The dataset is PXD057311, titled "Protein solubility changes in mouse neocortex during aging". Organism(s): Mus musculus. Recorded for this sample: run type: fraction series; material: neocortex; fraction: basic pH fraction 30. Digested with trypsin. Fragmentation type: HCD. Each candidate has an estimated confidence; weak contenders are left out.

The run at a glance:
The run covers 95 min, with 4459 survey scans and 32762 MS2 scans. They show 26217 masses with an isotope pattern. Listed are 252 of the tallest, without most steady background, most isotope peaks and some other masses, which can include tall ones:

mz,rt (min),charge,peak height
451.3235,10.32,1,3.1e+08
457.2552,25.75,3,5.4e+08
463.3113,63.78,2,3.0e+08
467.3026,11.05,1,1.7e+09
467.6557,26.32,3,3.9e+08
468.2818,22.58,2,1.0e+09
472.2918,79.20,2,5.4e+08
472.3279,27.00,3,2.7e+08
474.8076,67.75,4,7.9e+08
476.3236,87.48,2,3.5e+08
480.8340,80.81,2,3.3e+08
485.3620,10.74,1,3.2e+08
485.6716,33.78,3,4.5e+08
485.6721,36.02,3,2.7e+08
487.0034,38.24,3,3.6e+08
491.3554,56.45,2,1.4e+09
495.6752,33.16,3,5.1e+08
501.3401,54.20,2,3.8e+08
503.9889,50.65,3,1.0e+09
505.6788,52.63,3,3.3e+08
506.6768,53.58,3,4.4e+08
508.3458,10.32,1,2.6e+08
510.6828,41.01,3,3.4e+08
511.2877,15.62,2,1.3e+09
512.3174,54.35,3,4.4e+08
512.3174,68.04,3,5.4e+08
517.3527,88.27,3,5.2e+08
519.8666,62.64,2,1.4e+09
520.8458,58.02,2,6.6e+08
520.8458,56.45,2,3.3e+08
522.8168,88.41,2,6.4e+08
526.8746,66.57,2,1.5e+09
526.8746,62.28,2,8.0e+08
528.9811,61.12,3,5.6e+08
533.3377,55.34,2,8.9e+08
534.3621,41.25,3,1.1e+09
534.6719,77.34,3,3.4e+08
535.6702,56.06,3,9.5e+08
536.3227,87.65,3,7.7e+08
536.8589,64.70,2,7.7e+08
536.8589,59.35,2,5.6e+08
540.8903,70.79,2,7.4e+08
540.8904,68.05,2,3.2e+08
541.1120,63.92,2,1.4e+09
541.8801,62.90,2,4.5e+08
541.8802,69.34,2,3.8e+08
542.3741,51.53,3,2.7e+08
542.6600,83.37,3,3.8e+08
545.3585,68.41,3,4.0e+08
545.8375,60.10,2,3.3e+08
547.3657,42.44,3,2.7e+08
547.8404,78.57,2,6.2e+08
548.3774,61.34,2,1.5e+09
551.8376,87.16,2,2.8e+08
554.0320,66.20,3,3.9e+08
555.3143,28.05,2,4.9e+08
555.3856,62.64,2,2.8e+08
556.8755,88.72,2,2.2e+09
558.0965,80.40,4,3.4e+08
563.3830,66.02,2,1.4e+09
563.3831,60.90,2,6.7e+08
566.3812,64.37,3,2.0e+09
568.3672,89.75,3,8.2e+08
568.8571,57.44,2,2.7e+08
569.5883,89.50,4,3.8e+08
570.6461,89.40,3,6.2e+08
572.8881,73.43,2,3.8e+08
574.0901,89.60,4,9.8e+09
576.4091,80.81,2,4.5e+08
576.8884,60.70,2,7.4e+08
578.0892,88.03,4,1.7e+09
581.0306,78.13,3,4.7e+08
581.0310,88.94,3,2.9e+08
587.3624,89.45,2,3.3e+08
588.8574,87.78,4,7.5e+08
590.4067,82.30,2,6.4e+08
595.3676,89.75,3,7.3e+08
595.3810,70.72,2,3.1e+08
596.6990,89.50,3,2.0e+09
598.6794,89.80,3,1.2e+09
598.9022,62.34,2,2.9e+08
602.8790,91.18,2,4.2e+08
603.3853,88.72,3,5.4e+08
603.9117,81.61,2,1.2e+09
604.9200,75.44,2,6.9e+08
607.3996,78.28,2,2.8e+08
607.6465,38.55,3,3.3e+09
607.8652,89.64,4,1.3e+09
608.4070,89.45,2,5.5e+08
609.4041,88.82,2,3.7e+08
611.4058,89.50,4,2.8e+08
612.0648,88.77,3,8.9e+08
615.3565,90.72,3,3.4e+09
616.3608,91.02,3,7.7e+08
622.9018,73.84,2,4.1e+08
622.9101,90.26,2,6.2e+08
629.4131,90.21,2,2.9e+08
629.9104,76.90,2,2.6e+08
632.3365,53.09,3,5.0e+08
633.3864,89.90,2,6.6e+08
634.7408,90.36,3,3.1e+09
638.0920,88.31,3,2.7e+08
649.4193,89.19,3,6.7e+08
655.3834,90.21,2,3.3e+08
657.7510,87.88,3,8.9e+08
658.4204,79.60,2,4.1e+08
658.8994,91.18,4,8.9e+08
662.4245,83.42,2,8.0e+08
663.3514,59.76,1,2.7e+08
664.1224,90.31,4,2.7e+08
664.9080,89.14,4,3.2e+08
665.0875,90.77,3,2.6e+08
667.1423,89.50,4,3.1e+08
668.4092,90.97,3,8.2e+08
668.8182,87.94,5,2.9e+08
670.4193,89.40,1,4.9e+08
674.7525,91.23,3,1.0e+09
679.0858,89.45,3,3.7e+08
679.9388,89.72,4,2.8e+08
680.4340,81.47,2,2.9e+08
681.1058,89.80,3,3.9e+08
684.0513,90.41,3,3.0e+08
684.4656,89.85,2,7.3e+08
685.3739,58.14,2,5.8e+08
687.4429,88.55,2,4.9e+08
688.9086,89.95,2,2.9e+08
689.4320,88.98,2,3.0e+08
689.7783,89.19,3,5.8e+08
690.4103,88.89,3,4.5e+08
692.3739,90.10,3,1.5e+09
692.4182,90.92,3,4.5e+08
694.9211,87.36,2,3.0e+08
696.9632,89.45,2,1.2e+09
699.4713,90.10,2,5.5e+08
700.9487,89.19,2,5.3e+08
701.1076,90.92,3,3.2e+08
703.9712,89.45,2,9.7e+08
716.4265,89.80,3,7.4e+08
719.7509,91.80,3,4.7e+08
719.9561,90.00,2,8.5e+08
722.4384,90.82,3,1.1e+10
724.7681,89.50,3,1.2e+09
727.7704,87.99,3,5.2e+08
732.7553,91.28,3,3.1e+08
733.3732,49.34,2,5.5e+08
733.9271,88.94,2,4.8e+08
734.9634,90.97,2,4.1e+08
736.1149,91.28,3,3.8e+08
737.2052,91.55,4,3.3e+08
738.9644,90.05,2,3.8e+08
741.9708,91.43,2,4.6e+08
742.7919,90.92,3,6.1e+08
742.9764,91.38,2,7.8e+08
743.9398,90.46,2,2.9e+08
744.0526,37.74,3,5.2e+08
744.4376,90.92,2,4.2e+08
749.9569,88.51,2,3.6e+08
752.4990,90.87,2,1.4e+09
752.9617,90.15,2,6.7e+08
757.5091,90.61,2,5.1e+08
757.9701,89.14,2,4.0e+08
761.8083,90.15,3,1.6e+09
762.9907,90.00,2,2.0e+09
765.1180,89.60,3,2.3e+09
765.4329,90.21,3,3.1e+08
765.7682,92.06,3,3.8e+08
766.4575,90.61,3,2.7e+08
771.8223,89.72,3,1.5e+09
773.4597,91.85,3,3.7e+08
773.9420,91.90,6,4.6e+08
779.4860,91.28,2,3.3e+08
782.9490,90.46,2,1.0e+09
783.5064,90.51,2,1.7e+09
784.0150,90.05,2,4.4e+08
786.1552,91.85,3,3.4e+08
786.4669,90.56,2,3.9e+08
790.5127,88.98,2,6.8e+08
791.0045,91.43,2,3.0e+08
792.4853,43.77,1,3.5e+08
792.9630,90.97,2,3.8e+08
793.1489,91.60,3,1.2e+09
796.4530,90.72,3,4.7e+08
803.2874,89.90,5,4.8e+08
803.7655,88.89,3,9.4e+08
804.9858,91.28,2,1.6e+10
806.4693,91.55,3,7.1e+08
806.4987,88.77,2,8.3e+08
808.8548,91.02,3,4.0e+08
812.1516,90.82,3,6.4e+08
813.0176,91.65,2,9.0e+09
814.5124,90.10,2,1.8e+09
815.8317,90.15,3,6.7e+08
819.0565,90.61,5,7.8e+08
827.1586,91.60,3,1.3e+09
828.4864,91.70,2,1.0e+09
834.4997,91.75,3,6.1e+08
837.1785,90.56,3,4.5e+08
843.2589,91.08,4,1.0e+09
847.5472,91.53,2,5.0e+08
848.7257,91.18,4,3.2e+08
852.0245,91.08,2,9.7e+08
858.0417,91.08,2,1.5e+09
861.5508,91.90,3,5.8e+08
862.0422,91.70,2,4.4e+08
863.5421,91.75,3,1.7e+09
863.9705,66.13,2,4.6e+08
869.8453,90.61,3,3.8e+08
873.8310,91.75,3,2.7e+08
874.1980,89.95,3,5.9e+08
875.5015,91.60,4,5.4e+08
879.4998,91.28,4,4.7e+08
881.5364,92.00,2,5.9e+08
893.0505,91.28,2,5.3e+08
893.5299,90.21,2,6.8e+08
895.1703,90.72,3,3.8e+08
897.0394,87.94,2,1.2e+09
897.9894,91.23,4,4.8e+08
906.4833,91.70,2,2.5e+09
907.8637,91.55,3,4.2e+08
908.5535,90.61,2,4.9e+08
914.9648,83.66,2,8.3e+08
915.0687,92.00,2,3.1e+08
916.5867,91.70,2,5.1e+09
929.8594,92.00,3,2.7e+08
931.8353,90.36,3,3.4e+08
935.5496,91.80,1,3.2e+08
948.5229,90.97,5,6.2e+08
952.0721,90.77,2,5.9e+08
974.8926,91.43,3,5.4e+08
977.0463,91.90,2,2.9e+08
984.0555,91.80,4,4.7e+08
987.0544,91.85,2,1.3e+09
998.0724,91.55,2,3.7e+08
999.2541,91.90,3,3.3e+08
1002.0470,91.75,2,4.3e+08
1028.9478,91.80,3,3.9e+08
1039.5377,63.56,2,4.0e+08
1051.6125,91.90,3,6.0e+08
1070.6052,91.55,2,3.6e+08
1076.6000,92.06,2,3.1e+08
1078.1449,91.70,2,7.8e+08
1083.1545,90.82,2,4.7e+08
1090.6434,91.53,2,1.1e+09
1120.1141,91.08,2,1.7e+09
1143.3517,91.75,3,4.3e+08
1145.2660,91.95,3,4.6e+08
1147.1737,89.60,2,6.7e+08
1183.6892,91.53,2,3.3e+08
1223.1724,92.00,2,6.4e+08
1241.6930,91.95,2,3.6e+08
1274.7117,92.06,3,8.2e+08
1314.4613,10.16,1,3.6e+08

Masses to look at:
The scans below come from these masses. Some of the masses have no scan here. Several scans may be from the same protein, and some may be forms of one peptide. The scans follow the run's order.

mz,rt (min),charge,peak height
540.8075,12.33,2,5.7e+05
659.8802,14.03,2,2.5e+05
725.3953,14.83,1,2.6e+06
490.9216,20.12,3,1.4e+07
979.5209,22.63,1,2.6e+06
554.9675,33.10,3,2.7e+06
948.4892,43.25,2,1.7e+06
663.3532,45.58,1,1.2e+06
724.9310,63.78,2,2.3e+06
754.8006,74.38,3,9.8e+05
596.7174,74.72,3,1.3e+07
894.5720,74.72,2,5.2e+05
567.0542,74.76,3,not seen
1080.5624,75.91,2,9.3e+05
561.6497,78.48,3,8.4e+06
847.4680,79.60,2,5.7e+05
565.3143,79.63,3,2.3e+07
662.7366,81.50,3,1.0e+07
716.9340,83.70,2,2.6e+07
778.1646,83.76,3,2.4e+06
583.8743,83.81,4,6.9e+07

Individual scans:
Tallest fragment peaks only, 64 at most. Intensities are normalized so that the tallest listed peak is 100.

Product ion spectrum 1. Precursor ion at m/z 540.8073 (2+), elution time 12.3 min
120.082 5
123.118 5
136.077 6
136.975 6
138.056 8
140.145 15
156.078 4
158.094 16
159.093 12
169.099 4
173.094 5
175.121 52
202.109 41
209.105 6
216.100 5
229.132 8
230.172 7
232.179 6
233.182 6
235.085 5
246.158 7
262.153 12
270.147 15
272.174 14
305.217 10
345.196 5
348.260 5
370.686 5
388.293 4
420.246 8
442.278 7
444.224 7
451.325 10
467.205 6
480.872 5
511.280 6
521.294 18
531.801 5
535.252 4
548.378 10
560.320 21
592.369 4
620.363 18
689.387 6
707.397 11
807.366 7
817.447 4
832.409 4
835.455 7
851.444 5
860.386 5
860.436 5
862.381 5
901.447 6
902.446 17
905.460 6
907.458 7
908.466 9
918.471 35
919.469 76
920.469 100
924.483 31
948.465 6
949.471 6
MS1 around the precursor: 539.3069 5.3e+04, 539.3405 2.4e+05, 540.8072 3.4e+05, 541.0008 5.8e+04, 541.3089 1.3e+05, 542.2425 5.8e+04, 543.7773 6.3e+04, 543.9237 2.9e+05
Candidates:
* (tmtpro)-SEVSQAR | moderate
Assigned peaks:
  175.121 y1 +R
  246.158 y2 +A
  560.320 y5 +VSQ
  521.294 b2 +(tmtpro)-SE
  620.363 b3 +V
  707.397 b4 +S
  835.455 b5 +Q
  158.094 y1-NH3
  229.132 y2-NH3
  444.224 y4-NH3
  689.387 b4-H2O
  817.447 b5-H2O
  592.369 a3
  531.801 precursor-H2O++
  305.217 intact tag

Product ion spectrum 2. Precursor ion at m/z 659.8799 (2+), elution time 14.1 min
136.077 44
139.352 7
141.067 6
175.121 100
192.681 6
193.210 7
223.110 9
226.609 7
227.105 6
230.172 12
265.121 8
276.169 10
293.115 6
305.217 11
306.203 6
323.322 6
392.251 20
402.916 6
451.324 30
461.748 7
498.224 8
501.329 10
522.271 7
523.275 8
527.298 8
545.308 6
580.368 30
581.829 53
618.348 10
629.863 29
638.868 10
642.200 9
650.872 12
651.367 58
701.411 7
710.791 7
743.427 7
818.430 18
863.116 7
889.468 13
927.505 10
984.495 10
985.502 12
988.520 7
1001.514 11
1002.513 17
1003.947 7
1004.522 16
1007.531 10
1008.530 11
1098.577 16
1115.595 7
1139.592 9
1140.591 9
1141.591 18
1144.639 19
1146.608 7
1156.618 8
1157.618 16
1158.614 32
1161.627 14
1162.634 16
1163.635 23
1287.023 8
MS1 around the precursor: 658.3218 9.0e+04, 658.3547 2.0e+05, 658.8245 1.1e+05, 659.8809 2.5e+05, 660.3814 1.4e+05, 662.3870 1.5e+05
Candidates:
* (tmtpro)-SPEAEAVRR | very high
Assigned peaks:
  175.121 y1 +R
  501.329 y4 +AVR
  701.411 y6 +AE
  927.505 y8 +PE
  392.251 b1 +(tmtpro)-S
  618.348 b3 +PE
  818.430 b5 +AE
  889.468 b6 +A
  1144.639 b8 +VR
  650.872 precursor-H2O++
  651.367 precursor-NH3++
  498.224 internal-PEAEA
  305.217 intact tag

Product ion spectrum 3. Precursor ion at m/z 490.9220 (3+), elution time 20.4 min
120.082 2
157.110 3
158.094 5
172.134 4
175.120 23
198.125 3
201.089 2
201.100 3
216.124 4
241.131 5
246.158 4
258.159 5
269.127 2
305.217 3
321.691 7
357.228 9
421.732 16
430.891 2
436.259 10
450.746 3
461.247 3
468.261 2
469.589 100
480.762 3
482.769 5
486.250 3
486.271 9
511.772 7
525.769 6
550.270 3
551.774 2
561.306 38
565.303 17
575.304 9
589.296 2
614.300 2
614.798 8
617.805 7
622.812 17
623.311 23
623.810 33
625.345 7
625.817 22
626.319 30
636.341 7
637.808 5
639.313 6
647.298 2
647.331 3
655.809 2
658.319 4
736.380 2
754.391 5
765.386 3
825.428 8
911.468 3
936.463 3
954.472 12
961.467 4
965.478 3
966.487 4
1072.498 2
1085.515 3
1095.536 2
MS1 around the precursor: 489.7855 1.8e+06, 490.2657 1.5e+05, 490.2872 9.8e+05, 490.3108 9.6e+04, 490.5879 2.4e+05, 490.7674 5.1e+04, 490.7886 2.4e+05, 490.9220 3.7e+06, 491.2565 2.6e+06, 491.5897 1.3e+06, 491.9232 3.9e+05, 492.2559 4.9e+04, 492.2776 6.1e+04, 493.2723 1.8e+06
Candidates:
* (tmtpro)-MEAEREVM(ox)R | very high
Assigned peaks:
  175.120 y1 +R
  550.270 y4 +EVM(ox)
  436.259 b1 +(tmtpro)-M
  565.303 b2 +E
  636.341 b3 +A
  765.386 b4 +E
  461.247 b5++ +R
  525.769 b6++ +E
  575.304 b7++ +V
  157.110 y1-H2O
  158.094 y1-NH3
  258.159 y2-CH4SO
  357.228 y3-CH4SO
  486.271 y4-CH4SO
  469.589 precursor-CH4SO+++
  305.217 intact tag

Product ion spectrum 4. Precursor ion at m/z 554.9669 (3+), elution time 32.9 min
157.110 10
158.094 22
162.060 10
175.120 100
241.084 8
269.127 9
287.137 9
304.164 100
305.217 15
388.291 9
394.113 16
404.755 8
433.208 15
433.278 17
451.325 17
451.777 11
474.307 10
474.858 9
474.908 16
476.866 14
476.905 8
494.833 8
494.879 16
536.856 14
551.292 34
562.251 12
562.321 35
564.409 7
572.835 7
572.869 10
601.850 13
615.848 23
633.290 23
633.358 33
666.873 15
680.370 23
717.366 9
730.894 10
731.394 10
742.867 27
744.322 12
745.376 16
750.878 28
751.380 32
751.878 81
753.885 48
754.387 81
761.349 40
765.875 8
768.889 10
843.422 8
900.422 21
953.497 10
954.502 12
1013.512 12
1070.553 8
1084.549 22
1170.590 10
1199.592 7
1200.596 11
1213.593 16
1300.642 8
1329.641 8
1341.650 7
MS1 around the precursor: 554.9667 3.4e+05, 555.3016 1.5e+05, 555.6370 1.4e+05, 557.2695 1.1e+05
Candidates:
* (tmtpro)-QEALRQAEEER | very high
Assigned peaks:
  175.120 y1 +R
  304.164 y2 +E
  433.208 y3 +E
  562.251 y4 +E
  633.290 y5 +A
  761.349 y6 +Q
  551.292 y9++ +ALR
  433.278 b1 +(tmtpro)-Q
  562.321 b2 +E
  633.358 b3 +A
  451.777 b5++ +LR
  615.848 b8++ +QAE
  680.370 b9++ +E
  157.110 y1-H2O
  158.094 y1-NH3
  287.137 y2-NH3
  744.322 y6-NH3
  900.422 y7-NH3
  1013.512 y8-NH3
  1084.549 y9-NH3
  1213.593 y10-NH3
  305.217 intact tag

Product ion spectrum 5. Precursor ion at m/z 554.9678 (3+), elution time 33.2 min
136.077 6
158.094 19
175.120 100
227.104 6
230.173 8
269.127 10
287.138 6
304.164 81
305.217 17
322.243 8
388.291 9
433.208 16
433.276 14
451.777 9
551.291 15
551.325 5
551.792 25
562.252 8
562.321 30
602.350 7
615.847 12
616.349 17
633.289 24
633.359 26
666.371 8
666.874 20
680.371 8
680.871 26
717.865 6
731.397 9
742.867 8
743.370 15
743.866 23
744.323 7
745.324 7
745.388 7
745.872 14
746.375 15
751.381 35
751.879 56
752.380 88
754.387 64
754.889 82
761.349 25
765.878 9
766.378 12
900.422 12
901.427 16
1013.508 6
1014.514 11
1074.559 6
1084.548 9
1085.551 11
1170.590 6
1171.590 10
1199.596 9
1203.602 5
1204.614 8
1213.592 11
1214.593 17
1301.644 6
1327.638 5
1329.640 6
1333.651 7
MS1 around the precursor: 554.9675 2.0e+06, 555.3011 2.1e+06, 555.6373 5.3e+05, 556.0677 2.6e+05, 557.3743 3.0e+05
Same precursor as scan 4 and at about the same time. Shared peaks include scan 4's b9++, y1, y2, y3, y4, y5, y6 and y9++.
Candidates:
* (tmtpro)-QEALRQAEEER | very high
Assigned peaks:
  175.120 y1 +R
  304.164 y2 +E
  433.208 y3 +E
  562.252 y4 +E
  633.289 y5 +A
  761.349 y6 +Q
  551.291 y9++ +ALR
  433.276 b1 +(tmtpro)-Q
  562.321 b2 +E
  633.359 b3 +A
  451.777 b5++ +LR
  551.325 b7++ +QA
  615.847 b8++ +E
  680.371 b9++ +E
  158.094 y1-NH3
  287.138 y2-NH3
  744.323 y6-NH3
  900.422 y7-NH3
  1013.508 y8-NH3
  1084.548 y9-NH3
  1213.592 y10-NH3
  305.217 intact tag
  616.349 b8++ M+1
  1085.551 y9-NH3 M+1
  1214.593 y10-NH3 M+1

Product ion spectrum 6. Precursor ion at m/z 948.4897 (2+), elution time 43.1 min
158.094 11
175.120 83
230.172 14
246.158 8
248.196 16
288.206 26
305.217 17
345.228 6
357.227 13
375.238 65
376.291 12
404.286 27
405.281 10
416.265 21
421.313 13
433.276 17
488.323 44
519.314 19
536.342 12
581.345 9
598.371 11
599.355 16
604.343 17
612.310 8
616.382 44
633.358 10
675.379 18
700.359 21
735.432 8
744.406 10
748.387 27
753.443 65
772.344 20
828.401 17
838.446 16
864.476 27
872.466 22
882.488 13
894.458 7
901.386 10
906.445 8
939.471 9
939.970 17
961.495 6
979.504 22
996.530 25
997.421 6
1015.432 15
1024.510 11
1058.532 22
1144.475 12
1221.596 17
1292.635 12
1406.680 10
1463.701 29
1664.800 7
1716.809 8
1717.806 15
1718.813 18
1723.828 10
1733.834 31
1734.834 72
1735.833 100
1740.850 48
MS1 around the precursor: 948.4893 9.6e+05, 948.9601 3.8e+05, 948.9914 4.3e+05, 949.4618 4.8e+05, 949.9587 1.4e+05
Candidates:
* (tmtpro)-QGNAYGEQAQEAVAR | very high
Assigned peaks:
  175.120 y1 +R
  246.158 y2 +A
  345.228 y3 +V
  416.265 y4 +A
  744.406 y7 +AQE
  872.466 y8 +Q
  1058.532 y10 +GE
  1221.596 y11 +Y
  1292.635 y12 +A
  1406.680 y13 +N
  1463.701 y14 +G
  433.276 b1 +(tmtpro)-Q
  604.343 b3 +GN
  675.379 b4 +A
  838.446 b5 +Y
  1024.510 b7 +GE
  158.094 y1-NH3
  405.281 a1
  939.970 precursor-NH3++
  305.217 intact tag

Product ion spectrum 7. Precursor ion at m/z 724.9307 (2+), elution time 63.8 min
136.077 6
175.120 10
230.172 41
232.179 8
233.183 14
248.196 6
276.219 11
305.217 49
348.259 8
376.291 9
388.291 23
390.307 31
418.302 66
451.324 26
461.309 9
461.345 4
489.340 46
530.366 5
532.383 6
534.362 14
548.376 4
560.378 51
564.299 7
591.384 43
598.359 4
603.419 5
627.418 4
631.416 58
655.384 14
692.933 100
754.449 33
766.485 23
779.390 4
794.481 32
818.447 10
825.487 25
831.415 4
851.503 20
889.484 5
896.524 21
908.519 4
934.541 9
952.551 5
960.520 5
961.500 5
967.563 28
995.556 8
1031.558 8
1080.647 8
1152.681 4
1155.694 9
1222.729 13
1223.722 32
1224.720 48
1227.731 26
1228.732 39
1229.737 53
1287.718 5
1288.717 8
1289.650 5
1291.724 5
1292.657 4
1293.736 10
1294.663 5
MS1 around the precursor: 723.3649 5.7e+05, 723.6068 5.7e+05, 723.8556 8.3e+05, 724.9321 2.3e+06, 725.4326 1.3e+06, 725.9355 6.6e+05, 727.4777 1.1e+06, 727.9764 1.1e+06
Candidates:
* (tmtpro)-LAAAYGM(ox)K(tmtpro) | very high
Assigned peaks:
  451.324 y1 +K(tmtpro)
  598.359 y2 +M(ox)
  655.384 y3 +G
  818.447 y4 +Y
  889.484 y5 +A
  960.520 y6 +A
  1031.558 y7 +A
  418.302 b1 +(tmtpro)-L
  489.340 b2 +A
  560.378 b3 +A
  631.416 b4 +A
  794.481 b5 +Y
  851.503 b6 +G
  534.362 y2-CH4SO
  591.384 y3-CH4SO
  754.449 y4-CH4SO
  825.487 y5-CH4SO
  896.524 y6-CH4SO
  967.563 y7-CH4SO
  934.541 b7-CH4SO
  390.307 a1
  461.345 a2
  532.383 a3
  603.419 a4
  766.485 a5
  692.933 precursor-CH4SO++
  136.077 imm Y
  305.217 intact tag

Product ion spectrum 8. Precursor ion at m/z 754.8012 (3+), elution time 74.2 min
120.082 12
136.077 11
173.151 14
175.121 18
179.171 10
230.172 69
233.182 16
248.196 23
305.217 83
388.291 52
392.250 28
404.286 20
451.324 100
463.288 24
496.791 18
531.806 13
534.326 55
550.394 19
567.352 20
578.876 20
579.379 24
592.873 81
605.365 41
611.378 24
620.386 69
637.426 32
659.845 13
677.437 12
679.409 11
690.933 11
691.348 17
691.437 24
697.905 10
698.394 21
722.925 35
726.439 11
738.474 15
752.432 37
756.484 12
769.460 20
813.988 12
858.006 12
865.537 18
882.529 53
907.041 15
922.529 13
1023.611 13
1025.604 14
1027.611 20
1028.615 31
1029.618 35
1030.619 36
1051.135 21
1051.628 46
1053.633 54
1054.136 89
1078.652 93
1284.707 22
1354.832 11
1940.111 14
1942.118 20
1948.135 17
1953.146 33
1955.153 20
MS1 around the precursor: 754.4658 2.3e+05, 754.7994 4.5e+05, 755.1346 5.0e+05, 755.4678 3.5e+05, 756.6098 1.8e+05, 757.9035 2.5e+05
Candidates:
* (tmtpro)-SAAAFK(tmtpro)PVGSTSVK(tmtpro) | very high
Assigned peaks:
  451.324 y1 +K(tmtpro)
  550.394 y2 +V
  637.426 y3 +S
  738.474 y4 +T
  882.529 y6 +GS
  1078.652 y8 +PV
  392.250 b1 +(tmtpro)-S
  463.288 b2 +A
  534.326 b3 +A
  605.365 b4 +A
  752.432 b5 +F
  592.873 b6++ +K(tmtpro)
  690.933 b8++ +PV
  677.437 internal-FK(tmtpro)P
  120.082 imm F
  305.217 intact tag

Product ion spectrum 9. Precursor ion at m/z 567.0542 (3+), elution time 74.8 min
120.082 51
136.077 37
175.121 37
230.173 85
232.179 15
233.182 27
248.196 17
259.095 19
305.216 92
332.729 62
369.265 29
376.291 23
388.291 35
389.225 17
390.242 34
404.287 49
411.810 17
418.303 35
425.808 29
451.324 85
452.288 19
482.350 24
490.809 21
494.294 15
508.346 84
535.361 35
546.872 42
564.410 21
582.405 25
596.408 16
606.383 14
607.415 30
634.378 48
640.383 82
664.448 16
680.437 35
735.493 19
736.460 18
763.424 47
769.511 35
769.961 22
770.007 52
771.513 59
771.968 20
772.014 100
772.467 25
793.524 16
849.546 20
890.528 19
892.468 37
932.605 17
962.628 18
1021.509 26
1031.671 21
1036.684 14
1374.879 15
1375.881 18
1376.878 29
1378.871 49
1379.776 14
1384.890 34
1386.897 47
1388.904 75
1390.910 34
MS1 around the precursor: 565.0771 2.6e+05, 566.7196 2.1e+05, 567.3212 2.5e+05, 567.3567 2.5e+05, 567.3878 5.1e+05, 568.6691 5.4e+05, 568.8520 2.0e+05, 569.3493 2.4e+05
Candidates:
* (tmtpro)-K(tmtpro)ILEVGK(tmtpro) | very high
Assigned peaks:
  451.324 y1 +K(tmtpro)
  508.346 y2 +G
  607.415 y3 +V
  736.460 y4 +E
  849.546 y5 +L
  962.628 y6 +I
  369.265 b1++ +(tmtpro)-K(tmtpro)
  425.808 b2++ +I
  482.350 b3++ +L
  546.872 b4++ +E
  596.408 b5++ +V
  305.216 intact tag

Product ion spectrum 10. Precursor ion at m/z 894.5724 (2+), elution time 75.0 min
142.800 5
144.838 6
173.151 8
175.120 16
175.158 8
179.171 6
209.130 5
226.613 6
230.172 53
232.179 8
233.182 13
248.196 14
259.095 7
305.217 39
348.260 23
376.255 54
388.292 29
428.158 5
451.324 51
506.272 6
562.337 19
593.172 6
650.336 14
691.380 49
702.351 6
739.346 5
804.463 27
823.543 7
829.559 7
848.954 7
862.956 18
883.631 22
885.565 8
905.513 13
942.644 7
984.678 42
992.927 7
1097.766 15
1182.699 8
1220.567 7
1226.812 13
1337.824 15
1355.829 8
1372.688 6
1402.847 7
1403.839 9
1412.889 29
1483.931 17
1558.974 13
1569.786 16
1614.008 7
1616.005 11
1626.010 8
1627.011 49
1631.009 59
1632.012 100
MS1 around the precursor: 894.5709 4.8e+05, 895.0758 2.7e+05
Candidates:
* (tmtpro)-AWEITK(tmtpro)K(tmtpro) | very high
Assigned peaks:
  451.324 y1 +K(tmtpro)
  883.631 y2 +K(tmtpro)
  984.678 y3 +T
  1097.766 y4 +I
  1226.812 y5 +E
  1412.889 y6 +W
  376.255 b1 +(tmtpro)-A
  562.337 b2 +W
  691.380 b3 +E
  804.463 b4 +I
  905.513 b5 +T
  1337.824 b6 +K(tmtpro)
  348.260 a1
  885.565 precursor-H2O++
  305.217 intact tag

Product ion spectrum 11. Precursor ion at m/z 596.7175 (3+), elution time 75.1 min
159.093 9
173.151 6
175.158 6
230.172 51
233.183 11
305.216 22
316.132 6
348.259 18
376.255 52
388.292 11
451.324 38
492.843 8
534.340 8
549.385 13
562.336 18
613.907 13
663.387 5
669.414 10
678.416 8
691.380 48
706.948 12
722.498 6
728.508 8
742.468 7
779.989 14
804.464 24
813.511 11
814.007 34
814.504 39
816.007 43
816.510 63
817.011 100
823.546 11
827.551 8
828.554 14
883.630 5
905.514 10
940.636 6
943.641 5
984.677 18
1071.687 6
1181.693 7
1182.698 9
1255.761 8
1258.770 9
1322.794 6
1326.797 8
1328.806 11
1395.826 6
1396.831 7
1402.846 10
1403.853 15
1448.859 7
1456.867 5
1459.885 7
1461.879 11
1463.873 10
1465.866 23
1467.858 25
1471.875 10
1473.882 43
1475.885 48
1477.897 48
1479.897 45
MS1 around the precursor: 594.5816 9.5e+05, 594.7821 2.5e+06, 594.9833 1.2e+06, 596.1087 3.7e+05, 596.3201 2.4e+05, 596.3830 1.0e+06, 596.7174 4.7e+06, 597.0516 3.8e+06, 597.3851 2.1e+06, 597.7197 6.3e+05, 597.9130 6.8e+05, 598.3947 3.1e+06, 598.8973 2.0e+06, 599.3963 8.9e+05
Same neutral mass as scan 10, at another charge and at about the same time. Recurring here: that scan's b1, b2, b3, b4, b5, y1, y2 and y3.
Candidates:
* (tmtpro)-AWEITK(tmtpro)K(tmtpro) | very high
Assigned peaks:
  451.324 y1 +K(tmtpro)
  883.630 y2 +K(tmtpro)
  984.677 y3 +T
  492.843 y3++
  549.385 y4++ +I
  613.907 y5++ +E
  706.948 y6++ +W
  376.255 b1 +(tmtpro)-A
  562.336 b2 +W
  691.380 b3 +E
  804.464 b4 +I
  905.514 b5 +T
  669.414 b6++ +K(tmtpro)
  348.259 a1
  534.340 a2
  663.387 a3
  159.093 imm W
  305.216 intact tag

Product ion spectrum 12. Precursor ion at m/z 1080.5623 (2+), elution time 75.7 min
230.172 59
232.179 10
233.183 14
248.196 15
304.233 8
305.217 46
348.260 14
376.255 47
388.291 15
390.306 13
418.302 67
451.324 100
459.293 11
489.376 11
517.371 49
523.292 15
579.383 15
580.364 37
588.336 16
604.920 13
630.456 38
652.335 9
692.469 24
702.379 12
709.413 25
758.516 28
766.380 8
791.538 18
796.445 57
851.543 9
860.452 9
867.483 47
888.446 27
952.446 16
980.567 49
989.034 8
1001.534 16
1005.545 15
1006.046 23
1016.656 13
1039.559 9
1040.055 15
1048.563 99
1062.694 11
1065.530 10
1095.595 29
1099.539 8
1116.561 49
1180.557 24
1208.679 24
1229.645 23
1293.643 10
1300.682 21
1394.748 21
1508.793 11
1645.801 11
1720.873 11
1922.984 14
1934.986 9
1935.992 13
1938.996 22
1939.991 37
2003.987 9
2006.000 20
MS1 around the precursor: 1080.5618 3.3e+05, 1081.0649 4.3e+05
Candidates:
* (tmtpro)-AM(ox)ENGEIDLASEEK(tmtpro) | very high
Assigned peaks:
  451.324 y1 +K(tmtpro)
  580.364 y2 +E
  709.413 y3 +E
  796.445 y4 +S
  867.483 y5 +A
  980.567 y6 +L
  1095.595 y7 +D
  1208.679 y8 +I
  1394.748 y10 +GE
  1508.793 y11 +N
  376.255 b1 +(tmtpro)-A
  523.292 b2 +M(ox)
  652.335 b3 +E
  766.380 b4 +N
  952.446 b6 +GE
  1065.530 b7 +I
  1180.557 b8 +D
  1293.643 b9 +L
  1720.873 y13-CH4SO
  459.293 b2-CH4SO
  588.336 b3-CH4SO
  702.379 b4-CH4SO
  888.446 b6-CH4SO
  1001.534 b7-CH4SO
  1116.561 b8-CH4SO
  1229.645 b9-CH4SO
  1300.682 b10-CH4SO
  1645.801 b13-CH4SO
  348.260 a1
  1048.563 precursor-CH4SO++
  305.217 intact tag

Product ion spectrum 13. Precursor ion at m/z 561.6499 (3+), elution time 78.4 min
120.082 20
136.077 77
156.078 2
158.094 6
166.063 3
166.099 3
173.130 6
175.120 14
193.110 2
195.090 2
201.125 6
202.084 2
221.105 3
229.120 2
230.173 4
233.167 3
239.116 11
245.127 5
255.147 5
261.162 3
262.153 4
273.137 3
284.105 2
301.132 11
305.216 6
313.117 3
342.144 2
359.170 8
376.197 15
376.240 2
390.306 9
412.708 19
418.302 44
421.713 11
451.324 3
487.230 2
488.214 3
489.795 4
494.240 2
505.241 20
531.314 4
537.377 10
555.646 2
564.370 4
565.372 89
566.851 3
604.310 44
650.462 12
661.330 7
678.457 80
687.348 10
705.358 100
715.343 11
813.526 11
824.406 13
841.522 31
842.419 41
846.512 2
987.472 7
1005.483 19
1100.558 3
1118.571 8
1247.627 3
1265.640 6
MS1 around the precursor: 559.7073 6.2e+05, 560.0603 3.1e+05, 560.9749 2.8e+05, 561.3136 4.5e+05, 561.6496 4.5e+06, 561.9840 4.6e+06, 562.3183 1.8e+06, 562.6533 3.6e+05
Candidates:
* (tmtpro)-LFLYHTVENSR | very high
Assigned peaks:
  175.120 y1 +R
  262.153 y2 +S
  376.197 y3 +N
  505.241 y4 +E
  604.310 y5 +V
  705.358 y6 +T
  842.419 y7 +H
  421.713 y7++
  1005.483 y8 +Y
  1118.571 y9 +L
  1265.640 y10 +F
  418.302 b1 +(tmtpro)-L
  565.372 b2 +F
  678.457 b3 +L
  841.522 b4 +Y
  489.795 b5++ +H
  158.094 y1-NH3
  245.127 y2-NH3
  359.170 y3-NH3
  487.230 y4-H2O
  488.214 y4-NH3
  687.348 y6-H2O
  824.406 y7-H2O
  412.708 y7-H2O++
  987.472 y8-H2O
  494.240 y8-H2O++
  1100.558 y9-H2O
  1247.627 y10-H2O
  531.314 b6-H2O++
  390.306 a1
  537.377 a2
  650.462 a3
  813.526 a4
  555.646 precursor-H2O+++
  173.130 internal-TV-CO
  201.125 internal-TV
  202.084 internal-NS
  221.105 internal-HT-H2O
  229.120 internal-VE
  233.167 internal-FL-CO
  239.116 internal-HT
  261.162 internal-FL
  273.137 internal-YH-CO
  301.132 internal-YH
  120.082 imm F
  136.077 imm Y
  305.216 intact tag

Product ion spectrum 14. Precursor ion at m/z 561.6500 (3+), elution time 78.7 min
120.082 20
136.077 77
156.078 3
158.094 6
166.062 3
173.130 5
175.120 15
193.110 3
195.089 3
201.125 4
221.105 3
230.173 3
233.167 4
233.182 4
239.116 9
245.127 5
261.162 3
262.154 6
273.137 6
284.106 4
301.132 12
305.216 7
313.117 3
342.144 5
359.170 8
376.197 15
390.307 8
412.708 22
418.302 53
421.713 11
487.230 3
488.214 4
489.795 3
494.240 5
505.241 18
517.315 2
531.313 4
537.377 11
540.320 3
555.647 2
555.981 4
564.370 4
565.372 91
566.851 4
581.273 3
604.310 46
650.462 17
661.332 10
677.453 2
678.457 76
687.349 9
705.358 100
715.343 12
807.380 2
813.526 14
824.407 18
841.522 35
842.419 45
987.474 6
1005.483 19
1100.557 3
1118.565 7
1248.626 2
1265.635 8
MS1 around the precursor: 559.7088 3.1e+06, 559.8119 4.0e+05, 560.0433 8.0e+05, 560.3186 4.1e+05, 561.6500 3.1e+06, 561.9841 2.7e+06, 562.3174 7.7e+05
Same precursor as scan 13 and at about the same time. Shared peaks include scan 13's y4, y5, y6, y7, y7++, y8, y9 and y10.
Candidates:
* (tmtpro)-LFLYHTVENSR | very high
Assigned peaks:
  175.120 y1 +R
  262.154 y2 +S
  376.197 y3 +N
  505.241 y4 +E
  604.310 y5 +V
  705.358 y6 +T
  842.419 y7 +H
  421.713 y7++
  1005.483 y8 +Y
  1118.565 y9 +L
  1265.635 y10 +F
  418.302 b1 +(tmtpro)-L
  565.372 b2 +F
  678.457 b3 +L
  841.522 b4 +Y
  489.795 b5++ +H
  540.320 b6++ +T
  158.094 y1-NH3
  245.127 y2-NH3
  359.170 y3-NH3
  487.230 y4-H2O
  488.214 y4-NH3
  687.349 y6-H2O
  824.407 y7-H2O
  412.708 y7-H2O++
  987.474 y8-H2O
  494.240 y8-H2O++
  1100.557 y9-H2O
  531.313 b6-H2O++
  390.307 a1
  537.377 a2
  650.462 a3
  813.526 a4
  555.647 precursor-H2O+++
  173.130 internal-TV-CO
  201.125 internal-TV
  221.105 internal-HT-H2O
  233.167 internal-FL-CO
  239.116 internal-HT
  261.162 internal-FL
  273.137 internal-YH-CO
  301.132 internal-YH
  120.082 imm F
  136.077 imm Y
  305.216 intact tag
  555.981 precursor-H2O+++ M+1

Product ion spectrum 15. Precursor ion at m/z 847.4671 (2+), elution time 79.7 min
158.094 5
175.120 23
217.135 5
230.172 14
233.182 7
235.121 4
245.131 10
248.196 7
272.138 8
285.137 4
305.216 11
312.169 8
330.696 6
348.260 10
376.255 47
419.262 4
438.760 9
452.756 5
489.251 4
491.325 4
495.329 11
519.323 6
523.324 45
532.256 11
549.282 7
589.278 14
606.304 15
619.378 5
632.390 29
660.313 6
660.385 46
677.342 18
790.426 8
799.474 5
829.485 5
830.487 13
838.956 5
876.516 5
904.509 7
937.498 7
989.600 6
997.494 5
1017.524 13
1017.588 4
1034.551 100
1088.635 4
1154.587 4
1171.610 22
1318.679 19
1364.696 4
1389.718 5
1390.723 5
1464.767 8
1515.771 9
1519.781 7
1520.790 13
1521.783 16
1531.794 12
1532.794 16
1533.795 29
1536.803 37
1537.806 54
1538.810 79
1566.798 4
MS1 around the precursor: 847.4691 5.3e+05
Candidates:
* (tmtpro)-AFHPFIAGPYNR | very high
Assigned peaks:
  175.120 y1 +R
  549.282 y4 +PYN
  606.304 y5 +G
  677.342 y6 +A
  790.426 y7 +I
  937.498 y8 +F
  1034.551 y9 +P
  1171.610 y10 +H
  1318.679 y11 +F
  376.255 b1 +(tmtpro)-A
  523.324 b2 +F
  660.385 b3 +H
  904.509 b5 +PF
  1017.588 b6 +I
  1088.635 b7 +A
  158.094 y1-NH3
  272.138 y2-NH3
  532.256 y4-NH3
  589.278 y5-NH3
  660.313 y6-NH3
  1017.524 y9-NH3
  1154.587 y10-NH3
  348.260 a1
  495.329 a2
  632.390 a3
  876.516 a5
  989.600 a6
  838.956 precursor-NH3++
  217.135 internal-PF-CO
  235.121 internal-HP
  245.131 internal-PF
  285.137 internal-FH
  305.216 intact tag

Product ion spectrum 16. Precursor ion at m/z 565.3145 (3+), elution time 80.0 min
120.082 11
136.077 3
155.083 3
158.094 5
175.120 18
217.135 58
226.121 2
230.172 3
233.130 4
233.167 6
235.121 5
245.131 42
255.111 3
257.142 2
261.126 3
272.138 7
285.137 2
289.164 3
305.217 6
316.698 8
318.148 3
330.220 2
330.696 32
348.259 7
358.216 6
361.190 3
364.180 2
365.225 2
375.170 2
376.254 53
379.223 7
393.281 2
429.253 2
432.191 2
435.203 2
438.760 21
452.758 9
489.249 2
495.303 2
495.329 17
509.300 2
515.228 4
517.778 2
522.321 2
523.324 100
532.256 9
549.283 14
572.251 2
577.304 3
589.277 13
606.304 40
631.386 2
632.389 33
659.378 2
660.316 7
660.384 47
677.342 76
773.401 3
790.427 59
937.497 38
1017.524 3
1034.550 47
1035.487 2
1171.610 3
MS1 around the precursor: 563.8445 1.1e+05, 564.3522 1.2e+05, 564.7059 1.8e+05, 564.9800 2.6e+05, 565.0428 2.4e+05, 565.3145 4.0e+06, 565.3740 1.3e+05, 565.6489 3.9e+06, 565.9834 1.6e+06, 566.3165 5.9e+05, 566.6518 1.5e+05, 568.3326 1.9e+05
Same neutral mass as scan 15, in a different charge state and at about the same time. Recurring here: that scan's y1, y4, y5, y6, y7, y8, y9 and y10.
Candidates:
* (tmtpro)-AFHPFIAGPYNR | very high
Assigned peaks:
  175.120 y1 +R
  289.164 y2 +N
  549.283 y4 +PY
  606.304 y5 +G
  677.342 y6 +A
  790.427 y7 +I
  937.497 y8 +F
  1034.550 y9 +P
  517.778 y9++
  1171.610 y10 +H
  376.254 b1 +(tmtpro)-A
  523.324 b2 +F
  660.384 b3 +H
  330.696 b3++
  379.223 b4++ +P
  452.758 b5++ +F
  509.300 b6++ +I
  158.094 y1-NH3
  272.138 y2-NH3
  435.203 y3-NH3
  532.256 y4-NH3
  589.277 y5-NH3
  660.316 y6-NH3
  773.401 y7-NH3
  1017.524 y9-NH3
  348.259 a1
  495.329 a2
  632.389 a3
  155.083 internal-GP
  217.135 internal-PF-CO
  226.121 internal-AGP
  233.130 internal-PY-CO
  235.121 internal-HP
  245.131 internal-PF
  257.142 internal-FH-CO
  261.126 internal-PY
  285.137 internal-FH
  318.148 internal-GPY
  358.216 internal-PFI
  375.170 internal-PYN
  429.253 internal-PFIA
  432.191 internal-GPYN
  120.082 imm F
  136.077 imm Y
  305.217 intact tag

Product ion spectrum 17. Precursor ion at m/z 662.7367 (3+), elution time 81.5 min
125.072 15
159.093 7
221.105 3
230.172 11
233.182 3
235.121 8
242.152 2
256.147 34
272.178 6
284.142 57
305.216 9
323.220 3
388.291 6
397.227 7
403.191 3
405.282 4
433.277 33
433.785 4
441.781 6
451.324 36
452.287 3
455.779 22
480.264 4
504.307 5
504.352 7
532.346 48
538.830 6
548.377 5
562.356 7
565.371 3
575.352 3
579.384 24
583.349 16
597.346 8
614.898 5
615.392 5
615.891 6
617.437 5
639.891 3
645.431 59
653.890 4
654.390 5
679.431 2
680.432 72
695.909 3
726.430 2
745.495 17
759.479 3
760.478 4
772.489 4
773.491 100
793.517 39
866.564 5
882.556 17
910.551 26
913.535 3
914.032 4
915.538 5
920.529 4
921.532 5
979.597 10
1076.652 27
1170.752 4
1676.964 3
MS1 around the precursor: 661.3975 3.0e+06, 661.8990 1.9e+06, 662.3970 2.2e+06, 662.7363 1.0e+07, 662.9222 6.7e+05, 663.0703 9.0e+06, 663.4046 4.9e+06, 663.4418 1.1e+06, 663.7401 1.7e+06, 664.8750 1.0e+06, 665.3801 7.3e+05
Candidates:
* (tmtpro)-QVLQHPWITQK(tmtpro) | very high
Assigned peaks:
  451.324 y1 +K(tmtpro)
  579.384 y2 +Q
  680.432 y3 +T
  793.517 y4 +I
  979.597 y5 +W
  1076.652 y6 +P
  538.830 y6++
  433.277 b1 +(tmtpro)-Q
  532.346 b2 +V
  645.431 b3 +L
  773.491 b4 +Q
  910.551 b5 +H
  455.779 b5++
  504.307 b6++ +P
  597.346 b7++ +W
  653.890 b8++ +I
  562.356 y2-NH3
  405.282 a1
  504.352 a2
  617.437 a3
  745.495 a4
  882.556 a5
  235.121 internal-HP
  242.152 internal-LQ
  256.147 internal-PW-CO
  284.142 internal-PW
  397.227 internal-PWI
  159.093 imm W
  305.216 intact tag
  654.390 b8++ M+1

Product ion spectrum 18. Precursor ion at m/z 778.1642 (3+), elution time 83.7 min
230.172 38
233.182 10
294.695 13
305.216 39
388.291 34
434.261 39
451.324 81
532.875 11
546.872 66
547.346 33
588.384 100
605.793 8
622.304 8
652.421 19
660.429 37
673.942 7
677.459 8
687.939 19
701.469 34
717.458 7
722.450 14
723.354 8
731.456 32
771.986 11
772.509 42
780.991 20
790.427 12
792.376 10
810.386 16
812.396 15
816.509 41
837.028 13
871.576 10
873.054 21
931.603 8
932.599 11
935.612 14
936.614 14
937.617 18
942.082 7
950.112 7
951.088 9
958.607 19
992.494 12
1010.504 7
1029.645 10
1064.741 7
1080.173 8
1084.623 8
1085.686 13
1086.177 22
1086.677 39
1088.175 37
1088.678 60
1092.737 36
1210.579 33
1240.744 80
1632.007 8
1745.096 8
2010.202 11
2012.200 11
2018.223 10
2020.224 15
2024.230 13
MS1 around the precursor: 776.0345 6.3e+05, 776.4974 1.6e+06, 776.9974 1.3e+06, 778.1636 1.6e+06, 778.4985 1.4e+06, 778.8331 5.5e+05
Candidates:
* (tmtpro)-ELLK(tmtpro)PNASVALHK(tmtpro) | very high
Assigned peaks:
  451.324 y1 +K(tmtpro)
  588.384 y2 +H
  294.695 y2++
  701.469 y3 +L
  772.509 y4 +A
  871.576 y5 +V
  958.607 y6 +S
  1029.645 y7 +A
  1240.744 y9 +PN
  837.028 y10++ +K(tmtpro)
  950.112 y12++ +LL
  434.261 b1 +(tmtpro)-E
  547.346 b2 +L
  660.429 b3 +L
  1092.737 b4 +K(tmtpro)
  546.872 b4++
  652.421 b6++ +PN
  687.939 b7++ +A
  731.456 b8++ +S
  780.991 b9++ +V
  1632.007 b10 +A
  816.509 b10++
  1745.096 b11 +L
  873.054 b11++
  722.450 b8-H2O++
  771.986 b9-H2O++
  1064.741 a4
  305.216 intact tag

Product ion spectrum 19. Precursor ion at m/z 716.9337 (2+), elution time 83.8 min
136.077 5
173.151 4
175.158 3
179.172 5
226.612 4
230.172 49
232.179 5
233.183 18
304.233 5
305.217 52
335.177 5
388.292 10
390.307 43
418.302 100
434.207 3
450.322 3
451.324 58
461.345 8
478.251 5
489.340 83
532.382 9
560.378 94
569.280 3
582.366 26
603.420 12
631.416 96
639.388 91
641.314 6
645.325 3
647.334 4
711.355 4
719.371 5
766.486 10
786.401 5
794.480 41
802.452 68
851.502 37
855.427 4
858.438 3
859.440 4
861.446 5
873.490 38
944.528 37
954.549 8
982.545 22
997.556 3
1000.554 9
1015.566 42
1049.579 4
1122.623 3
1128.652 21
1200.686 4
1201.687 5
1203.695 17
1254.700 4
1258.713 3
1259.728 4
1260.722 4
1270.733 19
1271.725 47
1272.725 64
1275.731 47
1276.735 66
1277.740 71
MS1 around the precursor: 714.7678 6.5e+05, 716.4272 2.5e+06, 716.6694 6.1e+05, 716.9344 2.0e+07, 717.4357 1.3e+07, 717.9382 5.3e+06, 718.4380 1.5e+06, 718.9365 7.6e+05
Against scan 7, the neutral mass is about 15.99 Da lighter. Shared peaks include that scan's b1, b2, b3, b4, b5, b6 and y1. Moved by the same mass: that scan's y2 to 582.366, y3 to 639.388, y4 to 802.452, y5 to 873.490, y6 to 944.528.
Candidates:
* (tmtpro)-LAAAYGMK(tmtpro) | very high
Assigned peaks:
  451.324 y1 +K(tmtpro)
  582.366 y2 +M
  639.388 y3 +G
  802.452 y4 +Y
  873.490 y5 +A
  944.528 y6 +A
  1015.566 y7 +A
  418.302 b1 +(tmtpro)-L
  489.340 b2 +A
  560.378 b3 +A
  631.416 b4 +A
  794.480 b5 +Y
  851.502 b6 +G
  982.545 b7 +M
  390.307 a1
  461.345 a2
  532.382 a3
  603.420 a4
  766.486 a5
  954.549 a7
  136.077 imm Y
  305.217 intact tag

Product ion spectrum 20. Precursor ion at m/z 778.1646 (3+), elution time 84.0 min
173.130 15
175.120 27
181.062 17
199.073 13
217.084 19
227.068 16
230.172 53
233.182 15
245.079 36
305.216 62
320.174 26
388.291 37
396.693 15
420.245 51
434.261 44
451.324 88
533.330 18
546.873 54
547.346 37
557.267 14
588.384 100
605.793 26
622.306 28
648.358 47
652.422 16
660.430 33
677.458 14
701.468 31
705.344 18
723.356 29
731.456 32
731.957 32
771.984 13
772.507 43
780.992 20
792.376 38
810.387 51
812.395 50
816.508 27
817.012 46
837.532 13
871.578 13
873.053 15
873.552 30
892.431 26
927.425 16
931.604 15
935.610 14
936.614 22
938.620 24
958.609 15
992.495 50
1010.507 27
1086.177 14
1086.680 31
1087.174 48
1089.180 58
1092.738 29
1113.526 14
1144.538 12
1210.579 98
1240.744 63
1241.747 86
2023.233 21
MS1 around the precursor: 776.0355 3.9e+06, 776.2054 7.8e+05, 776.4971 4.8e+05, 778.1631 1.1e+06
Same precursor as scan 18 and at about the same time. Recurring here: that scan's b11++, y1, y2, y3, y4, y5, y6 and y9.
Candidates:
* (tmtpro)-ELLK(tmtpro)PNASVALHK(tmtpro) | very high
Assigned peaks:
  451.324 y1 +K(tmtpro)
  588.384 y2 +H
  701.468 y3 +L
  772.507 y4 +A
  871.578 y5 +V
  958.609 y6 +S
  1240.744 y9 +PNA
  434.261 b1 +(tmtpro)-E
  547.346 b2 +L
  660.430 b3 +L
  1092.738 b4 +K(tmtpro)
  546.873 b4++
  652.422 b6++ +PN
  731.456 b8++ +AS
  780.992 b9++ +V
  816.508 b10++ +A
  873.053 b11++ +L
  771.984 b9-H2O++
  305.216 intact tag
  731.957 b8++ M+1
  817.012 b10++ M+1
  873.552 b11++ M+1
  1241.747 y9 M+1

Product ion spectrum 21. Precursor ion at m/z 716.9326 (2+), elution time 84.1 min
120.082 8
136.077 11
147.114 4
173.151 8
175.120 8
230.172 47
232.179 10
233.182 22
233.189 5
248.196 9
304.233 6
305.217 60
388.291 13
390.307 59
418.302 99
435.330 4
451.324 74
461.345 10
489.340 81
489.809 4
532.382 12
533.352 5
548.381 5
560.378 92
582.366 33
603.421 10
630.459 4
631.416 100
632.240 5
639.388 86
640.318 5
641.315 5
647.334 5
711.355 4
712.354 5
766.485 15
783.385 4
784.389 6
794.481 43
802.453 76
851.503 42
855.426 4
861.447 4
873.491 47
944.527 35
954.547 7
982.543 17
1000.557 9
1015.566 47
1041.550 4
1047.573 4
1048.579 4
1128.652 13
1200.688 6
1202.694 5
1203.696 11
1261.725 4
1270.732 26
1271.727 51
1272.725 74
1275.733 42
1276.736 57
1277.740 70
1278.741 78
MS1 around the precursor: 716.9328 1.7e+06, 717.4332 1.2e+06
Same precursor as scan 19 and at about the same time. Recurring here: scan 19's b7, y1, y2, y3, y4, y5, y6 and y7.
Candidates:
* (tmtpro)-LAAAYGMK(tmtpro) | very high
Assigned peaks:
  451.324 y1 +K(tmtpro)
  582.366 y2 +M
  639.388 y3 +G
  802.453 y4 +Y
  873.491 y5 +A
  944.527 y6 +A
  1015.566 y7 +A
  418.302 b1 +(tmtpro)-L
  489.340 b2 +A
  560.378 b3 +A
  631.416 b4 +A
  794.481 b5 +Y
  851.503 b6 +G
  982.543 b7 +M
  390.307 a1
  461.345 a2
  532.382 a3
  603.421 a4
  766.485 a5
  954.547 a7
  136.077 imm Y
  305.217 intact tag

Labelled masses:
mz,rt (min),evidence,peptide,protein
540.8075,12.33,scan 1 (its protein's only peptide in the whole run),(tmtpro)-SEVSQAR (uncertain),"Rai14, if the peptide is right (rests on one peptide)"
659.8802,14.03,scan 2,(tmtpro)-SPEAEAVRR,Sptbn4
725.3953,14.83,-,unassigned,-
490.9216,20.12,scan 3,(tmtpro)-MEAEREVM(ox)R,Cplx1
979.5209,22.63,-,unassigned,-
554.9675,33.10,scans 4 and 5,(tmtpro)-QEALRQAEEER,Cplx1
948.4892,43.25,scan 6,(tmtpro)-QGNAYGEQAQEAVAR,Sptbn4
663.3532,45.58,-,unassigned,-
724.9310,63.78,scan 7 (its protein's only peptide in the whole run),(tmtpro)-LAAAYGM(ox)K(tmtpro),Rab39b (rests on one peptide)
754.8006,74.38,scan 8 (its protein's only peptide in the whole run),(tmtpro)-SAAAFK(tmtpro)PVGSTSVK(tmtpro),Pdlim5 (rests on one peptide)
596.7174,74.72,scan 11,(tmtpro)-AWEITK(tmtpro)K(tmtpro),Pygb (or a close relative)
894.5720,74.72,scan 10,(tmtpro)-AWEITK(tmtpro)K(tmtpro),Pygb (or a close relative)
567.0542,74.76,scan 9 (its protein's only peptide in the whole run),(tmtpro)-K(tmtpro)ILEVGK(tmtpro),Rwdd2a (rests on one peptide)
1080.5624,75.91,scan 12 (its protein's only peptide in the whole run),(tmtpro)-AM(ox)ENGEIDLASEEK(tmtpro),Osbpl1a (rests on one peptide)
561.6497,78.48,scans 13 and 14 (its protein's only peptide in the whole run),(tmtpro)-LFLYHTVENSR,Riox1 (rests on one peptide)
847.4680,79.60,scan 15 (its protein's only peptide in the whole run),(tmtpro)-AFHPFIAGPYNR,Hdlbp (rests on one peptide)
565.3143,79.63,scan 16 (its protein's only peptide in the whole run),(tmtpro)-AFHPFIAGPYNR,Hdlbp (rests on one peptide)
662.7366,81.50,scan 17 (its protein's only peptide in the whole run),(tmtpro)-QVLQHPWITQK(tmtpro),Rps6ka1 (rests on one peptide)
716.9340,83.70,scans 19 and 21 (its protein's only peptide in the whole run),(tmtpro)-LAAAYGMK(tmtpro),Rab39b (rests on one peptide)
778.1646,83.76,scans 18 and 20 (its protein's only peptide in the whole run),(tmtpro)-ELLK(tmtpro)PNASVALHK(tmtpro),Psmc4 (rests on one peptide)
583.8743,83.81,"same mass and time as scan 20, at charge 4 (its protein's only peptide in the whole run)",(tmtpro)-ELLK(tmtpro)PNASVALHK(tmtpro),Psmc4 (rests on one peptide)

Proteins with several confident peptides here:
- Scans 2 and 6: 2 peptides of Spectrin beta chain (Sptbn4, Q8VIE5). These scans cover residues 1264-1278 and 1582-1590 of its 2561 residues.
- Scans 3, 4 and 5: 2 peptides of Complexin-1 (Cplx1, P63040). These scans cover residues 38-48 and 55-63 of its 134 residues.